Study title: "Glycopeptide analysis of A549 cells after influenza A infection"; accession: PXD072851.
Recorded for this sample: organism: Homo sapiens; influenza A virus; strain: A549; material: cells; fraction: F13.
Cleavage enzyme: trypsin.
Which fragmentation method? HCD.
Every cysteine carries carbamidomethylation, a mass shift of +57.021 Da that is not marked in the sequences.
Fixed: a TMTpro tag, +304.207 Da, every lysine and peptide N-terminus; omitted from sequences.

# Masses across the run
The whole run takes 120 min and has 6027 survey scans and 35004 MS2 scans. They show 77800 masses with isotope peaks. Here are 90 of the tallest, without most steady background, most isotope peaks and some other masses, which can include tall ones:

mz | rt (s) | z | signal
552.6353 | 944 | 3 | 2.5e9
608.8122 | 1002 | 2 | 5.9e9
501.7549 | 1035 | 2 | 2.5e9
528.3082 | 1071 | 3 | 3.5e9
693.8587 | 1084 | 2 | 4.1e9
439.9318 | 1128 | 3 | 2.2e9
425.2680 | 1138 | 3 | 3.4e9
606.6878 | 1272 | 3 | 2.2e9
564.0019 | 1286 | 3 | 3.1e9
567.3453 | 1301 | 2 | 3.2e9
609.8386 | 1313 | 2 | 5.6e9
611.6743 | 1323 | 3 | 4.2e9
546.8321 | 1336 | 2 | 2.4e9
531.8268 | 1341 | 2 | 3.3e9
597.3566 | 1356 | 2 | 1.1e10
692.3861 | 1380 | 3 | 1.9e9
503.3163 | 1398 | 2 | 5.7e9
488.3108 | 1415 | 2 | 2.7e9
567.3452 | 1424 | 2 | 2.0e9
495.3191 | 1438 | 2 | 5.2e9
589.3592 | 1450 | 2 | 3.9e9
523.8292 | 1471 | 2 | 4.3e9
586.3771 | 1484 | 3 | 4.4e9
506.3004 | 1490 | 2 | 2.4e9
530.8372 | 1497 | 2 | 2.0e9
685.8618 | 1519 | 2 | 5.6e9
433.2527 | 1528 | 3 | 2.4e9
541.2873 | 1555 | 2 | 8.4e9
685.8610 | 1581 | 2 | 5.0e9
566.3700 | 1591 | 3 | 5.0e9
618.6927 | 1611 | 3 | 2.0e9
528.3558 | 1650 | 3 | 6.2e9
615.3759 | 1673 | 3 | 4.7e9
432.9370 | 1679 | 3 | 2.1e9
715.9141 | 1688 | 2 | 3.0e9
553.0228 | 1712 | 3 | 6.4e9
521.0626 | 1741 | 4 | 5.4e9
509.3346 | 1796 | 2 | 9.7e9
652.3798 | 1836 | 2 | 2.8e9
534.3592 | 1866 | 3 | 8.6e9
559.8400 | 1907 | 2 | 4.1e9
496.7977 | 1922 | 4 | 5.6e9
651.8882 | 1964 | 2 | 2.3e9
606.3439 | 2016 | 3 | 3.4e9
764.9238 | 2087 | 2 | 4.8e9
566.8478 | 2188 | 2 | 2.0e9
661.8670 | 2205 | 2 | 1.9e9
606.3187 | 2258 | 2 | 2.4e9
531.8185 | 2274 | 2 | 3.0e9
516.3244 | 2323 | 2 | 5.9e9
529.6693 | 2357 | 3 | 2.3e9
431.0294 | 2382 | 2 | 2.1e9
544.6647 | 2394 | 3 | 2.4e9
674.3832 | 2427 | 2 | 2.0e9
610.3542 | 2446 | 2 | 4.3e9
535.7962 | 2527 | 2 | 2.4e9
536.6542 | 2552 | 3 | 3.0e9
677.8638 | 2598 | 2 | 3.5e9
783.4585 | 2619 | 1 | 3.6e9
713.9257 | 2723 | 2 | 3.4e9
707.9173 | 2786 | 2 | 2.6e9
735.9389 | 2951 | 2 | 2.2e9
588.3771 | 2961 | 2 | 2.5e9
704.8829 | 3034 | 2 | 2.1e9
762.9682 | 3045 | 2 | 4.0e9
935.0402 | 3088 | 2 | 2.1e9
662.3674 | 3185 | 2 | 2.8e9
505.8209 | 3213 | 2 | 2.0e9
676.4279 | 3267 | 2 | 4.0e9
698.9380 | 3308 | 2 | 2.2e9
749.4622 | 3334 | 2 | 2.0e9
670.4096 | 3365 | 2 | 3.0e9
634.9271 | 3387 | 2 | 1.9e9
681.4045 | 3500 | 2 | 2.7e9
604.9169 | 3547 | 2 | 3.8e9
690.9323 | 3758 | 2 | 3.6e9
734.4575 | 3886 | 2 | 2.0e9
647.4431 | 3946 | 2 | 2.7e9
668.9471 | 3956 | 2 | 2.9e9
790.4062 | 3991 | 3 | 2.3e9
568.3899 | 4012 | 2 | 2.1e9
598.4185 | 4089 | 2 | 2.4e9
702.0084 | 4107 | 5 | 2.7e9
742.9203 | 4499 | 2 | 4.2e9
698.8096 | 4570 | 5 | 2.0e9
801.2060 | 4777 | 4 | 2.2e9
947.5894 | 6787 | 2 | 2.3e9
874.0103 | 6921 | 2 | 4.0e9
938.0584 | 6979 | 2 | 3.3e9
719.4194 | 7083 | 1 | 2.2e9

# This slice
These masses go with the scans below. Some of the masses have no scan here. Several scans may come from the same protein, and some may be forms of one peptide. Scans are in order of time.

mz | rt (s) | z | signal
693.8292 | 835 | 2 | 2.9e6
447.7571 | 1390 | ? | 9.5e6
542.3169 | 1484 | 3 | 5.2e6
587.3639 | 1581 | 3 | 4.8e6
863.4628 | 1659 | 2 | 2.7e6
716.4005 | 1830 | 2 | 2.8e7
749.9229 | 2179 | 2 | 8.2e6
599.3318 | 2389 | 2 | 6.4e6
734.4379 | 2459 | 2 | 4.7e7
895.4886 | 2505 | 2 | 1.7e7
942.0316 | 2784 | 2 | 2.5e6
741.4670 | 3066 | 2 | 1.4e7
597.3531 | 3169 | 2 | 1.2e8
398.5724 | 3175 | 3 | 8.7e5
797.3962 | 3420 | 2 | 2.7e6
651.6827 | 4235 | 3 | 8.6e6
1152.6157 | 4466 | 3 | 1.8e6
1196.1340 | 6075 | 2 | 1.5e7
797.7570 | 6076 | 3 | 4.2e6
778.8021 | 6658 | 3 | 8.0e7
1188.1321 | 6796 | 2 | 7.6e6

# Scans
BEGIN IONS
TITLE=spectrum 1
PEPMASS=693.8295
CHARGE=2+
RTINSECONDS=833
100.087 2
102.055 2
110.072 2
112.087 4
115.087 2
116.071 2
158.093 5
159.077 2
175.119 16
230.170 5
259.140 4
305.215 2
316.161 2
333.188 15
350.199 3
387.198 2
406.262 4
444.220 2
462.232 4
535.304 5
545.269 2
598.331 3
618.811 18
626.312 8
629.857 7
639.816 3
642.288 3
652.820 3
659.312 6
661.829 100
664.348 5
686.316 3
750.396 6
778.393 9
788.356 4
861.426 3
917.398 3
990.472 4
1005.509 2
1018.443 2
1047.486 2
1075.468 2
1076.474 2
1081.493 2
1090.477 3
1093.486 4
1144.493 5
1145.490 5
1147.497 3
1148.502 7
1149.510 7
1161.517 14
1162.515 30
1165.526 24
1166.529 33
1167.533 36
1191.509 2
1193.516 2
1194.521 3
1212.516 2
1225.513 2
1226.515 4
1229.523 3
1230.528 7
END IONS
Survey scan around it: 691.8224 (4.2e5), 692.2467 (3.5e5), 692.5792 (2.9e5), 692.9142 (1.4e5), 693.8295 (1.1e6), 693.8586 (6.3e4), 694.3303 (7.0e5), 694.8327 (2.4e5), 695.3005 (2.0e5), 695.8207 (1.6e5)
What each peak is: {"imm E": 102.055, "imm R-NH3": 112.087, "y1-NH3": 158.093, "y1": 175.119, "y2-NH3": 259.140, "whole tag": 305.215, "y3-NH3": 316.161, "y3": 333.188, "b1": 406.262, "y4-H2O": 444.220, "y4": 462.232, "b2": 535.304, "y5-CH4SO": 545.269, "y6-CH4SO": 659.312, "precursor-CH4SO 2+": 661.829, "b3": 664.348, "a4": 750.396, "b4": 778.393, "y7-CH4SO": 788.356, "b5-CH4SO": 861.426, "y8-CH4SO": 917.398, "b6-CH4SO": 990.472, "b7-CH4SO": 1047.486, "b7-H2O": 1093.486, "b8-H2O": 1194.521}
Leading candidate: TEENM[+15.9949]EGTR (99%)

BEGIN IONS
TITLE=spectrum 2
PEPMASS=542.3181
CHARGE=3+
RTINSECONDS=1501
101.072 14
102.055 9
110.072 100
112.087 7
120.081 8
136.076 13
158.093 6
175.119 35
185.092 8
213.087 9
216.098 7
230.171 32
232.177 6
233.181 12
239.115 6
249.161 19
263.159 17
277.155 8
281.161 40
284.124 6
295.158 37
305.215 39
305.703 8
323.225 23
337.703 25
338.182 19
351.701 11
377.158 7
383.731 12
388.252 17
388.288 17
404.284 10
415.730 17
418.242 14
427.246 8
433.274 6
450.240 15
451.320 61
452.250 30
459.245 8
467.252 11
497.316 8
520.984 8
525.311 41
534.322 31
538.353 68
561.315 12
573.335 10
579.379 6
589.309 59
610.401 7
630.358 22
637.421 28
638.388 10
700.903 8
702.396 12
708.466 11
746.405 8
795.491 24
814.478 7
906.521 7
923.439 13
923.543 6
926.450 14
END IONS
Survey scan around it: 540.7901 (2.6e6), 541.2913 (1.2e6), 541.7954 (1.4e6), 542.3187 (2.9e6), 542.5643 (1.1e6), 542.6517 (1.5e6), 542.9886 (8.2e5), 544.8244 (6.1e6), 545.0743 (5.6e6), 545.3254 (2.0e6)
What each peak is: {"imm Q": 101.072, "imm H": 110.072, "int. QS": 216.098, "b2 2+": 295.158, "whole tag": 305.215, "b3 2+": 351.701, "b4 2+": 415.730, "b5-H2O 2+": 450.240, "y1": 451.320, "b1": 452.250, "b5 2+": 459.245, "precursor-CH4SO 3+": 520.984, "b2-CH4SO": 525.311, "y2": 538.353, "a2": 561.315, "b2": 589.309, "y3": 637.421, "b3": 702.396, "y4": 708.466, "y5": 795.491, "y6-NH3": 906.521, "y6": 923.543}
Leading candidate: M[+15.9949]HIQSAVSK (99%)

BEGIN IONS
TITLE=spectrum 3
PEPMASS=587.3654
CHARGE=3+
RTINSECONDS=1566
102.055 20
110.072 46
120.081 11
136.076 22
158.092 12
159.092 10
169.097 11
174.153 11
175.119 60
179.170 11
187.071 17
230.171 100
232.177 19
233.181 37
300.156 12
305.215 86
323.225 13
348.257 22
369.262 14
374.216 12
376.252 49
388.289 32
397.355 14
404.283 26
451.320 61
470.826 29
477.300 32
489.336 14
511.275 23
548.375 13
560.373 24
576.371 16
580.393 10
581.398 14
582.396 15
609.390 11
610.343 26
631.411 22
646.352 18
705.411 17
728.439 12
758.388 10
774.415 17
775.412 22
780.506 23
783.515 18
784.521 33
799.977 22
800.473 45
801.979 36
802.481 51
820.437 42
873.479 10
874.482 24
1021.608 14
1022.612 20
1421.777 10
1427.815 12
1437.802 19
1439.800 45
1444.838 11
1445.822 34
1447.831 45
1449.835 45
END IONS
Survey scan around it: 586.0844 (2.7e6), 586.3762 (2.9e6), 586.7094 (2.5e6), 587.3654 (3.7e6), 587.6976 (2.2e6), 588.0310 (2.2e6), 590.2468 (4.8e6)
What each peak is: {"imm E": 102.055, "whole tag": 305.215, "a1": 348.257, "b1": 376.252, "y1": 451.320, "y3 2+": 470.826, "b2": 477.300, "a3": 548.375, "b3": 576.371, "b4": 705.411, "b5": 820.437}
Leading candidate: ATVEN[+0.9840]GKK (98%)

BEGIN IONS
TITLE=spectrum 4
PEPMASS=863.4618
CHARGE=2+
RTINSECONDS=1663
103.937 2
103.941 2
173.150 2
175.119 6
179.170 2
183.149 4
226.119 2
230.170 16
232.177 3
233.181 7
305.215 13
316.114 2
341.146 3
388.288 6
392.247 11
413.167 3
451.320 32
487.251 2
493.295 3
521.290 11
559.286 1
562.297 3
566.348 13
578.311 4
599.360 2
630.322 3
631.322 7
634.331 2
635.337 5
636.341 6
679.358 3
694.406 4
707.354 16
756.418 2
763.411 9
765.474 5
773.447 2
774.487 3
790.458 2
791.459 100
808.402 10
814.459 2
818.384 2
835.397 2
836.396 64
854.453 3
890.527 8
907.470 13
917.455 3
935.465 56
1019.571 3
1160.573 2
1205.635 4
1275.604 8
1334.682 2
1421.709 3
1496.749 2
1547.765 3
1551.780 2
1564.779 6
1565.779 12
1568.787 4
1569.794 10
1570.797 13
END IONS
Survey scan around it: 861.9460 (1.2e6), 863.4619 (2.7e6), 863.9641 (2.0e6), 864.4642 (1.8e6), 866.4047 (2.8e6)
What each peak is: {"int. PQ": 226.119, "whole tag": 305.215, "int. EGE": 316.114, "int. PQD": 341.146, "b1": 392.247, "y1": 451.320, "a2": 493.295, "b2": 521.290, "y2": 566.348, "b3": 578.311, "a4": 679.358, "y3": 694.406, "b4": 707.354, "y4-H2O": 773.447, "y4": 791.459, "a5": 808.402, "b5-H2O": 818.384, "b5": 836.396, "precursor-H2O 2+": 854.453, "y5": 890.527, "a6": 907.470, "b6-H2O": 917.455, "b6": 935.465, "y6": 1019.571, "b8": 1160.573, "y8": 1205.635, "b9": 1275.604, "y9": 1334.682}
Leading candidate: SEGEEVPQDK (99%)

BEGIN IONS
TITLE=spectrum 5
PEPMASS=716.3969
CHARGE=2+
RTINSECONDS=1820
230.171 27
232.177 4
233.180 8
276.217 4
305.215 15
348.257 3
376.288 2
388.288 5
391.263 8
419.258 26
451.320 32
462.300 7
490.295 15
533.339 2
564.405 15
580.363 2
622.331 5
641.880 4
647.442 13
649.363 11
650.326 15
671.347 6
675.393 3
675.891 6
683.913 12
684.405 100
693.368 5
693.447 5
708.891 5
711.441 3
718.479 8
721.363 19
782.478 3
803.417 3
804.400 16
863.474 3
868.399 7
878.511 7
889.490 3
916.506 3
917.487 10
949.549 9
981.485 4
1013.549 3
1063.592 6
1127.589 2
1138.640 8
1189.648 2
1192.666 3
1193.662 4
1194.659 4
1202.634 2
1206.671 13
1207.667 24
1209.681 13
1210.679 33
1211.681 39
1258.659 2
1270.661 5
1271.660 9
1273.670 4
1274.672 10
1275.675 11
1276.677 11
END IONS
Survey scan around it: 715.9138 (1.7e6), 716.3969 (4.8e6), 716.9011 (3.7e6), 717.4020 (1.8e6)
What each peak is: {"whole tag": 305.215, "a1": 391.263, "b1": 419.258, "y1": 451.320, "a2": 462.300, "b2": 490.295, "y2": 564.405, "a3": 622.331, "y3-CH4SO": 647.442, "b3": 650.326, "precursor-CH4SO 2+": 684.405, "a4": 693.368, "y3": 711.441, "y4-CH4SO": 718.479, "b4": 721.363, "y4": 782.478, "b5-CH4SO": 804.400, "b5": 868.399, "y5-CH4SO": 878.511, "b6-CH4SO": 917.487, "y6-CH4SO": 949.549, "b6": 981.485, "y6": 1013.549}
Leading candidate: NACAM[+15.9949]LK (90%)

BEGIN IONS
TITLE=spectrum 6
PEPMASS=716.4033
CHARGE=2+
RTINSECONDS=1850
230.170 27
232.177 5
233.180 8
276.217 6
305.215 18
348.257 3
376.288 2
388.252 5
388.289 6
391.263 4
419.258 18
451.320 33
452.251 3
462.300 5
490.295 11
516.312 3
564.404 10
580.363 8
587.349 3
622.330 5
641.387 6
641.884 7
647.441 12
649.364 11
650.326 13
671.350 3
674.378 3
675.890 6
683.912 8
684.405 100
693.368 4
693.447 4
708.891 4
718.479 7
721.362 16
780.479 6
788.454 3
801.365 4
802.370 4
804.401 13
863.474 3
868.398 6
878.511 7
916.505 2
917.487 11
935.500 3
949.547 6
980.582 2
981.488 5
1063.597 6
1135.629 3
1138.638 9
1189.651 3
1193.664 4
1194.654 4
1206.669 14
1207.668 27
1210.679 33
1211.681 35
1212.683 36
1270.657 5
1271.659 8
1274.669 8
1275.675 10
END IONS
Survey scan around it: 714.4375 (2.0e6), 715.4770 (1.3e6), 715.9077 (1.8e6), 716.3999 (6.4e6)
Same precursor as scan 5. The peaks in common include that scan's b1, b2, b3, b4, b5, b6, y1 and y2.
What each peak is: {"whole tag": 305.215, "a1": 391.263, "b1": 419.258, "y1": 451.320, "a2": 462.300, "b2": 490.295, "y2": 564.404, "a3": 622.330, "y3-CH4SO": 647.441, "b3": 650.326, "precursor-CH4SO 2+": 684.405, "a4": 693.368, "y4-CH4SO": 718.479, "b4": 721.362, "b5-CH4SO": 804.401, "b5": 868.398, "y5-CH4SO": 878.511, "b6-CH4SO": 917.487, "y6-CH4SO": 949.547, "b6": 981.488}
Leading candidate: NACAM[+15.9949]LK (99%)

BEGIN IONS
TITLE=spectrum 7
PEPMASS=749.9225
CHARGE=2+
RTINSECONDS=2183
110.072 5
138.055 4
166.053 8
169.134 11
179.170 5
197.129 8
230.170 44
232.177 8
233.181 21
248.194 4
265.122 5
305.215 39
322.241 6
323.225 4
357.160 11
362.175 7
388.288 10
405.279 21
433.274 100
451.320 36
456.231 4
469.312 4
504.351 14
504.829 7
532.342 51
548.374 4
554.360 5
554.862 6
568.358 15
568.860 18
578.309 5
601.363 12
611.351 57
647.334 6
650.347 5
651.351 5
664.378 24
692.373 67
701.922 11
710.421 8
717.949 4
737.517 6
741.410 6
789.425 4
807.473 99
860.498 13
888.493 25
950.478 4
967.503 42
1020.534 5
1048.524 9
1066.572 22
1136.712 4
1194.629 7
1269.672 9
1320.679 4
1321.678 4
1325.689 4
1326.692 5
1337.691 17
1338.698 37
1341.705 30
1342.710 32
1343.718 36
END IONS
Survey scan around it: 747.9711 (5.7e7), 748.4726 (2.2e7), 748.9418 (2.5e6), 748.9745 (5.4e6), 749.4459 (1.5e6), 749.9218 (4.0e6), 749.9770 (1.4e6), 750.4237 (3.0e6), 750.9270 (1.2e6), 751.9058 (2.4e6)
What each peak is: {"int. PV-CO": 169.134, "int. PV": 197.129, "whole tag": 305.215, "int. VCP": 357.160, "a1": 405.279, "b1": 433.274, "y1": 451.320, "int. VCPV": 456.231, "a2": 504.351, "b2": 532.342, "y2": 611.351, "a3": 664.378, "b3": 692.373, "y3": 710.421, "precursor-NH3 2+": 741.410, "b4": 789.425, "y4": 807.473, "a5": 860.498, "b5": 888.493, "y5-NH3": 950.478, "y5": 967.503, "a6": 1020.534, "b6": 1048.524, "y6": 1066.572}
Leading candidate: QVCPVCK (99%)

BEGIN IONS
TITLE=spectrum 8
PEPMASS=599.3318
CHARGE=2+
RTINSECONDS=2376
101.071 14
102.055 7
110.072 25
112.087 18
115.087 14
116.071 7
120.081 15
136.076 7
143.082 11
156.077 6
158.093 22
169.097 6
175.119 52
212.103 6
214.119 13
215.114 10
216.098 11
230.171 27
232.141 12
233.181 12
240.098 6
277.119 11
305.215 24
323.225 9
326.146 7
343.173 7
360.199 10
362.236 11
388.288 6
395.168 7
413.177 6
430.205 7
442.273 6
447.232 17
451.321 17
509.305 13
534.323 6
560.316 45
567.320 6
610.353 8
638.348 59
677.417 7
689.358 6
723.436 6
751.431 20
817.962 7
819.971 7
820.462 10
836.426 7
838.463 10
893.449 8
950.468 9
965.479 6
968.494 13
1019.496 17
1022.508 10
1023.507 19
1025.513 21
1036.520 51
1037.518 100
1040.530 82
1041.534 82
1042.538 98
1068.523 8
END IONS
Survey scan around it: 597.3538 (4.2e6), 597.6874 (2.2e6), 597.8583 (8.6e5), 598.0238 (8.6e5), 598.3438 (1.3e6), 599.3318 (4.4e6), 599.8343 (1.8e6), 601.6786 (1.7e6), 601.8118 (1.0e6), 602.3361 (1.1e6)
What each peak is: {"imm Q": 101.071, "imm E": 102.055, "imm R-NH3": 112.087, "imm F": 120.081, "y1-NH3": 158.093, "y1": 175.119, "y2-NH3": 215.114, "y2": 232.141, "whole tag": 305.215, "y3-NH3": 343.173, "y3": 360.199, "b1": 362.236, "y4-NH3": 430.205, "y4": 447.232, "b2": 509.305, "y5": 560.316, "a3": 610.353, "b3": 638.348, "y6": 689.358, "a4": 723.436, "b4": 751.431, "y7": 836.426, "b5": 838.463}
Leading candidate: GFEISQGR (99%)

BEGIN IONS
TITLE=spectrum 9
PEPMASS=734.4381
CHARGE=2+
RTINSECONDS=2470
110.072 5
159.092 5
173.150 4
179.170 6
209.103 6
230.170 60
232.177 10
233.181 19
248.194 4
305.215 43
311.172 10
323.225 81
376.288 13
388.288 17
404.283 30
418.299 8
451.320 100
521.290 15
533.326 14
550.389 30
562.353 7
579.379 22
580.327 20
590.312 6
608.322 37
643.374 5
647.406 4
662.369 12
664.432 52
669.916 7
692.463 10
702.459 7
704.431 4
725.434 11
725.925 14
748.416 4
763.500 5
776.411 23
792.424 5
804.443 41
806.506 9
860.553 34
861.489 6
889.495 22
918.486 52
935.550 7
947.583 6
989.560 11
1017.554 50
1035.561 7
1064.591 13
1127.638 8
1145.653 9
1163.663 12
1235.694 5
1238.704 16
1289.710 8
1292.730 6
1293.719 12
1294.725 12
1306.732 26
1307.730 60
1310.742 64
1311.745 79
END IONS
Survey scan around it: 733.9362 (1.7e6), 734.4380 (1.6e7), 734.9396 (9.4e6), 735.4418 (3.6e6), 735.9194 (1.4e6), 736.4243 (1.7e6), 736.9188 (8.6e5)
What each peak is: {"whole tag": 305.215, "a1": 376.288, "b1": 404.283, "y1": 451.320, "b2": 533.326, "y2-NH3": 562.353, "y2": 579.379, "b3": 662.369, "y3": 692.463, "precursor-H2O 2+": 725.434, "precursor-NH3 2+": 725.925, "a4": 748.416, "b4": 776.411, "y4": 806.506, "b5": 889.495, "y5": 935.550, "a6": 989.560, "b6": 1017.554, "y6": 1064.591}
Leading candidate: VEENIQK (99%)

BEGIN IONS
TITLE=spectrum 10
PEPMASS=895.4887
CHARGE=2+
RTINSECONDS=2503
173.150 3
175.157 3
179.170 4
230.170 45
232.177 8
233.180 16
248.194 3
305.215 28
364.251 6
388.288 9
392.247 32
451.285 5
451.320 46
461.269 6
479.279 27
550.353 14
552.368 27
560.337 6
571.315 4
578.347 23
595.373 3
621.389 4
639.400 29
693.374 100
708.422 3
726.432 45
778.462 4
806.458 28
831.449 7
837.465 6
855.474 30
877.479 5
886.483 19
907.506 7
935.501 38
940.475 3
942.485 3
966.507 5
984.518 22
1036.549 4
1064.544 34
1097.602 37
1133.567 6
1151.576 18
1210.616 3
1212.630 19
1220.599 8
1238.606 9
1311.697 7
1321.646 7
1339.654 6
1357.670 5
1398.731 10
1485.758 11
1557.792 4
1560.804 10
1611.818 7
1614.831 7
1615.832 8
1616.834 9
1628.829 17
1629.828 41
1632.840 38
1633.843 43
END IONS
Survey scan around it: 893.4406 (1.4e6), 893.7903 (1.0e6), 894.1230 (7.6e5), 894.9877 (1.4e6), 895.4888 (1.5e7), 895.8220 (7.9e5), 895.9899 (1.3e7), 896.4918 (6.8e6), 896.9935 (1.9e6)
What each peak is: {"whole tag": 305.215, "a1": 364.251, "b1": 392.247, "a2": 451.285, "y1": 451.320, "b2-H2O": 461.269, "b2": 479.279, "a3": 550.353, "y2": 552.368, "b3-H2O": 560.337, "b3": 578.347, "y3-H2O": 621.389, "y3": 639.400, "b4": 693.374, "y4-H2O": 708.422, "y4": 726.432, "a5": 778.462, "b5": 806.458, "y5-H2O": 837.465, "y5": 855.474, "precursor-H2O 2+": 886.483, "a6": 907.506, "b6": 935.501, "y6-H2O": 966.507, "y6": 984.518, "a7": 1036.549, "b7": 1064.544, "y7": 1097.602, "b8-H2O": 1133.567, "b8": 1151.576, "a9": 1210.616, "y8": 1212.630, "b9-H2O": 1220.599, "b9": 1238.606, "y9": 1311.697, "b10-H2O": 1321.646, "b10": 1339.654, "y10": 1398.731}
Leading candidate: SSVDLEESSTK (99%)

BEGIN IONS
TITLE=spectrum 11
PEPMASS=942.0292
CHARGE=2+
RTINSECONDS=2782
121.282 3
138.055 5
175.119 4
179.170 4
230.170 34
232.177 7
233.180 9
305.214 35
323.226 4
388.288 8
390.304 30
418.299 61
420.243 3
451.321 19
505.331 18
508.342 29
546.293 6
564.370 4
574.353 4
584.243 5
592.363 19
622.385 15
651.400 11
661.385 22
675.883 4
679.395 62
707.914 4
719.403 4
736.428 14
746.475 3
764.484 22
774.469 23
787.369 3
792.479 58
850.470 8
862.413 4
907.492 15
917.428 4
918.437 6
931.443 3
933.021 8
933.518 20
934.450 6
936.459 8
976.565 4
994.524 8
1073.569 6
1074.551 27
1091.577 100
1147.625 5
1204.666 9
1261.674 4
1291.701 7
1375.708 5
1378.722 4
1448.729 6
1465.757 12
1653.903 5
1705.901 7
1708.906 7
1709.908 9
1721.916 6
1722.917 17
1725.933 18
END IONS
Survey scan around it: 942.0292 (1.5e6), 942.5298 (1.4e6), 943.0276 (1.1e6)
What each peak is: {"whole tag": 305.214, "a1": 390.304, "b1": 418.299, "y1": 451.321, "b2": 505.331, "y2": 508.342, "y8 2+": 546.293, "a3": 564.370, "b3-H2O": 574.353, "int. PSGNNN": 584.243, "b3": 592.363, "y3": 622.385, "a4": 651.400, "b4-H2O": 661.385, "b4": 679.395, "y4-NH3": 719.403, "y4": 736.428, "a5": 764.484, "b5-H2O": 774.469, "b5": 792.479, "y5": 850.470, "y6": 907.492, "precursor-H2O 2+": 933.021, "precursor-NH3 2+": 933.518, "b7": 976.565, "y7": 994.524, "y8-H2O": 1073.569, "y8-NH3": 1074.551, "y8": 1091.577, "b9": 1147.625, "y9": 1204.666, "b10": 1261.674, "y10": 1291.701, "b11": 1375.708, "y11": 1378.722, "y12-NH3": 1448.729, "y12": 1465.757}
Leading candidate: ISSSLPSGNNNGK (99%)

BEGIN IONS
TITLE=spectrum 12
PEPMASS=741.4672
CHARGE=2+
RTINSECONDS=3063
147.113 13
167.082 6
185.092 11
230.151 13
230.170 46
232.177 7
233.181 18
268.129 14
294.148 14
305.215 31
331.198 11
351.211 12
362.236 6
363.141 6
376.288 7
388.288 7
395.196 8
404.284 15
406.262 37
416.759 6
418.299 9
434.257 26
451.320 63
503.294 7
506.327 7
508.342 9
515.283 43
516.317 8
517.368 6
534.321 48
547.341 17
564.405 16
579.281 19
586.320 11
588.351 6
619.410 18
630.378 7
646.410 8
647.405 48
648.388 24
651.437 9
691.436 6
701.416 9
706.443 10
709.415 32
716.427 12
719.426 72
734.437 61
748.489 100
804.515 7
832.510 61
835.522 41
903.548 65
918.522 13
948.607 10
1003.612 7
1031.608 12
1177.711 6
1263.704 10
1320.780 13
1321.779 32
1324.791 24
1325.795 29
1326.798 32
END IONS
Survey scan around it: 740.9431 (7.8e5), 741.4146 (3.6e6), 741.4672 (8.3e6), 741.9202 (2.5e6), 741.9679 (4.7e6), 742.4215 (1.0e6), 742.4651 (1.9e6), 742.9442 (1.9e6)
What each peak is: {"whole tag": 305.215, "b1": 406.262, "y1": 451.320, "a2": 506.327, "b2": 534.321, "y2": 564.405, "a3": 619.410, "b3-NH3": 630.378, "b3": 647.405, "y3": 651.437, "a4": 706.443, "b4-H2O": 716.427, "b4": 734.437, "y4": 748.489, "y5": 835.522, "b6": 918.522, "y6": 948.607, "a7": 1003.612, "b7": 1031.608}
Leading candidate: TQLSPSIK (99%)

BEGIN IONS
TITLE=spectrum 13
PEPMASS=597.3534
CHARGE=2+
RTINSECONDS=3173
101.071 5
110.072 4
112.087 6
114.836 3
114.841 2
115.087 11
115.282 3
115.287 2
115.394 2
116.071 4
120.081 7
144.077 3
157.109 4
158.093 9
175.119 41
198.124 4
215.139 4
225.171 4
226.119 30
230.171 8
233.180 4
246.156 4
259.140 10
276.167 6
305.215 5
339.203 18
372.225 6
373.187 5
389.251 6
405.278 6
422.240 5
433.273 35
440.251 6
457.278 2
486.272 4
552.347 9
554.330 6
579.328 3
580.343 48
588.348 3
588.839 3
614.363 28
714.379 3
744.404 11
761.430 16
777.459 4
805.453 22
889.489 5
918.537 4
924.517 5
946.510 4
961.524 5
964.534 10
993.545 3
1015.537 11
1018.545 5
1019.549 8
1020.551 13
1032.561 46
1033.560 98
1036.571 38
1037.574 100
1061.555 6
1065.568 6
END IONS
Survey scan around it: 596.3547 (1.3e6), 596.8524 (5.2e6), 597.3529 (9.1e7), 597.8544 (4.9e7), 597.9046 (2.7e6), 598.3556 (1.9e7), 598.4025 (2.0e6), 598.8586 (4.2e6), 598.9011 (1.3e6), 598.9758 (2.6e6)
What each peak is: {"imm Q": 101.071, "imm R-NH3": 112.087, "imm F": 120.081, "y1-H2O": 157.109, "y1-NH3": 158.093, "y1": 175.119, "y2-NH3": 259.140, "y2": 276.167, "whole tag": 305.215, "int. PQL": 339.203, "y3-NH3": 372.225, "int. FPQ": 373.187, "y3": 389.251, "a1": 405.278, "b1": 433.273, "int. PQLT": 440.251, "int. FPQL": 486.272, "a2": 552.347, "b2": 580.343, "precursor-H2O 2+": 588.348, "precursor-NH3 2+": 588.839, "y5": 614.363, "y6-NH3": 744.404, "y6": 761.430, "a4": 777.459, "b4": 805.453, "b5": 918.537}
Leading candidate: QFPQLTR (99%)

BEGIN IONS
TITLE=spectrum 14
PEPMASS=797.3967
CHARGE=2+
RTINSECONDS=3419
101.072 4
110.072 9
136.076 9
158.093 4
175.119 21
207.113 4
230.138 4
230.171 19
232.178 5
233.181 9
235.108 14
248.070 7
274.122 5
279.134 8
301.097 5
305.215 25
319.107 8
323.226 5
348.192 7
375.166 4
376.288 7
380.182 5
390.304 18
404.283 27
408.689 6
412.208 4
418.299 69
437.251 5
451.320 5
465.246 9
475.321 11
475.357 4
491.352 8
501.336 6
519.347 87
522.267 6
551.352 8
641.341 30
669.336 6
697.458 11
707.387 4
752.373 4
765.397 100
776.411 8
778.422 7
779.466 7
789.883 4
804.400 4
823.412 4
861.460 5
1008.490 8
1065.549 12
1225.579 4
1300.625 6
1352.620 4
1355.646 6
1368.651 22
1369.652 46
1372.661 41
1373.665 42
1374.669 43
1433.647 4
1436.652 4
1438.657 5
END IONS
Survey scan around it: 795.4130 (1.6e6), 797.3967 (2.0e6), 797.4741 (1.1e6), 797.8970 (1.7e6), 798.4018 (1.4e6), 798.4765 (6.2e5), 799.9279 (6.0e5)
What each peak is: {"imm Y": 136.076, "y1-NH3": 158.093, "y1": 175.119, "whole tag": 305.215, "a1": 437.251, "b1": 465.246, "b2": 522.267, "a3": 641.341, "b3": 669.336, "y6": 707.387, "b4-CH4SO": 752.373, "precursor-CH4SO 2+": 765.397, "y7": 778.422, "b5-CH4SO": 823.412, "y8-CH4SO": 861.460, "b7-CH4SO": 1008.490, "y10-CH4SO": 1065.549}
Leading candidate: CGFM[+15.9949]AANLYAR (80%)

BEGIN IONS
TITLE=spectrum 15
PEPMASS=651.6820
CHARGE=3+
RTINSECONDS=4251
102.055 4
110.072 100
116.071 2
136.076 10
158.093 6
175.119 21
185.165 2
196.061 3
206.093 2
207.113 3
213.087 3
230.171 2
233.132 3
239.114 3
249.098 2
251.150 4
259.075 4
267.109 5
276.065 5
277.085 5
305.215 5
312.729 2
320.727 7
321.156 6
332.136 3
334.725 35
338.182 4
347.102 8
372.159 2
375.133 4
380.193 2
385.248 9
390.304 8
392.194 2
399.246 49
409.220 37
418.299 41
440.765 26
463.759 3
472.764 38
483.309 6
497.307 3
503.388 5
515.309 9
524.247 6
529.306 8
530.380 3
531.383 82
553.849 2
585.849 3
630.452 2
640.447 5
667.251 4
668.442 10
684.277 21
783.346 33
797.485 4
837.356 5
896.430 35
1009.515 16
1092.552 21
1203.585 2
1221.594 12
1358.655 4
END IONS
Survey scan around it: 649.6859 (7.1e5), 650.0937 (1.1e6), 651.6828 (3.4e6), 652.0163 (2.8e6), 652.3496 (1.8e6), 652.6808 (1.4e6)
What each peak is: {"imm E": 102.055, "imm H": 110.072, "imm Y": 136.076, "y1-NH3": 158.093, "y1": 175.119, "int. HE-CO": 239.114, "int. HE-H2O": 249.098, "int. LH": 251.150, "int. EM[+15.9949]-H2O": 259.075, "int. HE": 267.109, "int. CD": 276.065, "int. EM[+15.9949]": 277.085, "whole tag": 305.215, "y2-NH3": 321.156, "b3 2+": 334.725, "y2": 338.182, "int. CDA": 347.102, "int. VCD": 375.133, "int. LHE": 380.193, "a1": 390.304, "y3-NH3": 392.194, "b4 2+": 399.246, "y3": 409.220, "b1": 418.299, "b5-H2O 2+": 463.759, "b5 2+": 472.764, "a2": 503.388, "y4": 524.247, "b6 2+": 529.306, "b2": 531.383, "b7 2+": 585.849, "a3": 640.447, "y5-NH3": 667.251, "b3": 668.442, "y5": 684.277, "y6": 783.346, "b4": 797.485, "y7": 896.430, "y8": 1009.515, "y9-CH4SO": 1092.552, "y10-CH4SO": 1221.594, "y11-CH4SO": 1358.655}
Leading candidate: LLHEM[+15.9949]ILVCDAYR (99%)

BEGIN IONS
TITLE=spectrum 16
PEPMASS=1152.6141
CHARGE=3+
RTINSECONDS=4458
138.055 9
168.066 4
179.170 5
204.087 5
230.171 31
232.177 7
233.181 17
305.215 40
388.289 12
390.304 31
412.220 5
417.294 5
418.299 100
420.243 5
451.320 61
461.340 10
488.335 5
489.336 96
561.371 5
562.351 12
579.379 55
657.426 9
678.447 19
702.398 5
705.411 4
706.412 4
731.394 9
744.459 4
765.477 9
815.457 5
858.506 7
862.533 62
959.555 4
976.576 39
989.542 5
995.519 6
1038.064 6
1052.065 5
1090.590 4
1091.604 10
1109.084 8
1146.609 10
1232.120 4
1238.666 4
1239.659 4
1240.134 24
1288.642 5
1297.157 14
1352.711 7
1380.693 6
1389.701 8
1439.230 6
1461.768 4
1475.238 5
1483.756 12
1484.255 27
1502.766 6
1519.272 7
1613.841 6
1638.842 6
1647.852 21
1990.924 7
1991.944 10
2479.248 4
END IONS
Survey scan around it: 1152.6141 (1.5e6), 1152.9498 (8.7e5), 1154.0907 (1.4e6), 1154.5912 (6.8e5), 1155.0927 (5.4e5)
What each peak is: {"whole tag": 305.215, "a1": 390.304, "int. PSVQ": 412.220, "b1": 418.299, "y1": 451.320, "a2": 461.340, "b2": 489.336, "y2-H2O": 561.371, "y2-NH3": 562.351, "y2": 579.379, "b4": 657.426, "y3": 678.447, "b11 2+": 731.394, "b5": 744.459, "y4": 765.477, "b6": 858.506, "y5": 862.533, "y6-NH3": 959.555, "y6": 976.576, "b7": 989.542, "b17 2+": 995.519, "b18 2+": 1052.065, "b8": 1090.590, "y7": 1091.604, "b19 2+": 1109.084, "precursor-NH3 3+": 1146.609, "y8": 1238.666, "y8 iso1": 1239.659, "b21 2+": 1240.134, "b10-NH3": 1288.642, "b22 2+": 1297.157, "y9": 1352.711, "b24-NH3 2+": 1380.693, "y25-NH3 2+": 1475.238, "y25 2+": 1483.756, "y25 2+ iso1": 1484.255, "b26 2+": 1502.766, "y26 2+": 1519.272, "b21": 2479.248}
Leading candidate: LAPASNMTSQRPVSSTGINFDNPSVQK picked at isotope +1 (99%)

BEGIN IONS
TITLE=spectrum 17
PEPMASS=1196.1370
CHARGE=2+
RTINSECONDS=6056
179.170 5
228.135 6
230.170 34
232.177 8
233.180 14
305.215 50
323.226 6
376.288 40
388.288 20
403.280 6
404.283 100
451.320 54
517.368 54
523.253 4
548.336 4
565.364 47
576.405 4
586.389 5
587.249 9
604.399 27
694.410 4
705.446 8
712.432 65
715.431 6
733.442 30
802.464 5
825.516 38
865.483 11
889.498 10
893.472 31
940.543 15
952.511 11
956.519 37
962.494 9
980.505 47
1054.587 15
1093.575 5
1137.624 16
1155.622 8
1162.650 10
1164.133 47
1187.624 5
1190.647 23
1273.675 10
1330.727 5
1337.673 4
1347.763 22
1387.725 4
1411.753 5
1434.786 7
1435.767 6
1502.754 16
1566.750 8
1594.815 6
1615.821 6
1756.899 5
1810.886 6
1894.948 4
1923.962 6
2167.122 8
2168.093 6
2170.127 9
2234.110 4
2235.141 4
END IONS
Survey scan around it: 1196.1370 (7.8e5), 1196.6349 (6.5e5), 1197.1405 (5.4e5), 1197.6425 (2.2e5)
What each peak is: {"whole tag": 305.215, "a1": 376.288, "b1": 404.283, "y1": 451.320, "b2": 517.368, "y2-NH3": 548.336, "y2": 565.364, "a3": 576.405, "b3-H2O": 586.389, "int. PLM[+15.9949]ND": 587.249, "b3": 604.399, "a4": 705.446, "y3": 712.432, "b4-H2O": 715.431, "b4": 733.442, "y4": 825.516, "a5": 865.483, "b5": 893.472, "y5": 940.543, "a6": 952.511, "b6-H2O": 962.494, "b6": 980.505, "y6": 1054.587, "y7-CH4SO": 1137.624, "a8": 1162.650, "precursor-CH4SO 2+": 1164.133, "precursor-NH3 2+": 1187.624, "b8": 1190.647, "b9-CH4SO": 1273.675, "b9": 1337.673, "y9-CH4SO": 1347.763, "b10-CH4SO": 1387.725, "y9": 1411.753, "y10-CH4SO": 1434.786, "b11-CH4SO": 1502.754, "b11": 1566.750, "y11-CH4SO": 1594.815}
Leading candidate: VLSECSPLM[+15.9949]NDIFNK (99%)

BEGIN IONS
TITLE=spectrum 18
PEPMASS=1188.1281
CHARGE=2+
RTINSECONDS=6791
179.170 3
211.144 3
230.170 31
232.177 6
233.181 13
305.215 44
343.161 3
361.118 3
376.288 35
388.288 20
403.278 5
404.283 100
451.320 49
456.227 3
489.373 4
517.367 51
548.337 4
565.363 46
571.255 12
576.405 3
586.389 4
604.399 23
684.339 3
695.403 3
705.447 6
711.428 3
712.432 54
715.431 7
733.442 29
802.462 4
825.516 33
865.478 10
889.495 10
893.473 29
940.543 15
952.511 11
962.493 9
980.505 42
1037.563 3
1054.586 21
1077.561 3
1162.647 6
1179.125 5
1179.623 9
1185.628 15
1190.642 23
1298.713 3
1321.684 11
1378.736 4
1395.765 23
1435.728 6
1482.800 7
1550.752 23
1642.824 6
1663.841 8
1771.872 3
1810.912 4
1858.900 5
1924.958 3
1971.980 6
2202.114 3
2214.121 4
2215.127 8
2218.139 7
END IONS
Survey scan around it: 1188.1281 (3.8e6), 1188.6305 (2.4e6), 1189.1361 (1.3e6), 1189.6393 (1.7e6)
Against scan 17, the neutral mass is about 16.02 Da lighter. Recurring here: that scan's b6, b8, y1, y2, y3, y4, y5 and y6. Moved by the same mass: that scan's b9 to 1321.684, b11 to 1550.752, y9 to 1395.765.
What each peak is: {"int. PL": 211.144, "whole tag": 305.215, "int. NDI": 343.161, "int. MND": 361.118, "a1": 376.288, "b1": 404.283, "y1": 451.320, "int. PLMN": 456.227, "a2": 489.373, "b2": 517.367, "y2-NH3": 548.337, "y2": 565.363, "int. PLMND": 571.255, "a3": 576.405, "b3-H2O": 586.389, "b3": 604.399, "int. PLMNDI": 684.339, "y3-NH3": 695.403, "a4": 705.447, "y3": 712.432, "b4-H2O": 715.431, "b4": 733.442, "y4": 825.516, "a5": 865.478, "b5": 893.473, "y5": 940.543, "a6": 952.511, "b6-H2O": 962.493, "b6": 980.505, "y6-NH3": 1037.563, "y6": 1054.586, "b7": 1077.561, "a8": 1162.647, "precursor-H2O 2+": 1179.125, "precursor-NH3 2+": 1179.623, "y7": 1185.628, "b8": 1190.642, "y8": 1298.713, "b9": 1321.684, "y9-NH3": 1378.736, "y9": 1395.765, "b10": 1435.728, "y10": 1482.800, "b11": 1550.752, "y11": 1642.824, "b12": 1663.841, "y12": 1771.872, "b13": 1810.912, "y13": 1858.900, "b14": 1924.958, "y14": 1971.980}
Leading candidate: VLSECSPLMNDIFNK (90%)

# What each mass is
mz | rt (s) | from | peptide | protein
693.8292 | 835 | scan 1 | TEENM[+15.9949]EGTR | BOD1L1
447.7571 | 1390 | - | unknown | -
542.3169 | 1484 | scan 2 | M[+15.9949]HIQSAVSK | BOD1L1
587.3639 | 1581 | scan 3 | ATVEN[+0.9840]GKK | BOD1L1
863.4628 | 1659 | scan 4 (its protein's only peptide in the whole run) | SEGEEVPQDK | AIFM1 (rests on one peptide)
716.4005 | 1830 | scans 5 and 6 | NACAM[+15.9949]LK | POFUT1
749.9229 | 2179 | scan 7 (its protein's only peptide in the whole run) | QVCPVCK | RNF185 (rests on one peptide)
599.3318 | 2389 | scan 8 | GFEISQGR | ACAD11
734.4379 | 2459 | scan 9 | VEENIQK | BOD1L1
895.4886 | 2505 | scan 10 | SSVDLEESSTK | BOD1L1
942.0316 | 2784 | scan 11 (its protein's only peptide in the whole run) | ISSSLPSGNNNGK | INTS12 (rests on one peptide)
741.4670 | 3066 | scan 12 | TQLSPSIK | BOD1L1
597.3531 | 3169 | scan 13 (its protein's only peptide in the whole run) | QFPQLTR | NDUFB2 (rests on one peptide)
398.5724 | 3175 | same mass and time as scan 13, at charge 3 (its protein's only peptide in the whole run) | QFPQLTR | NDUFB2 (rests on one peptide)
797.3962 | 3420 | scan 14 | CGFM[+15.9949]AANLYAR (uncertain) | COPB1, if the peptide is right
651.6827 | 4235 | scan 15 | LLHEM[+15.9949]ILVCDAYR | COPB1
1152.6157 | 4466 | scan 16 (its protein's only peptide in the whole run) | LAPASNMTSQRPVSSTGINFDNPSVQK picked at isotope +1 | NCOA5 (rests on one peptide)
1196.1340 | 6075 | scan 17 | VLSECSPLM[+15.9949]NDIFNK | COPB1
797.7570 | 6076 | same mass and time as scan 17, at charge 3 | VLSECSPLM[+15.9949]NDIFNK | COPB1
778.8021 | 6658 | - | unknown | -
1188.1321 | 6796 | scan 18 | VLSECSPLMNDIFNK | COPB1

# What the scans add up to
- Scans 1, 2, 3, 9, 10 and 12: 6 peptides of Biorientation of chromosomes in cell division protein 1-like 1 (BOD1L1, Q8NFC6). These scans cover residues 537-547, 768-774, 1207-1215, 1428-1435, 2101-2109 and 3016-3023 of its 3051 residues.
- Scans 15, 17 and 18: 2 peptides of Coatomer subunit beta (COPB1, P53618). These scans cover residues 94-106 and 619-633 of its 953 residues. Scan 14 may belong here too.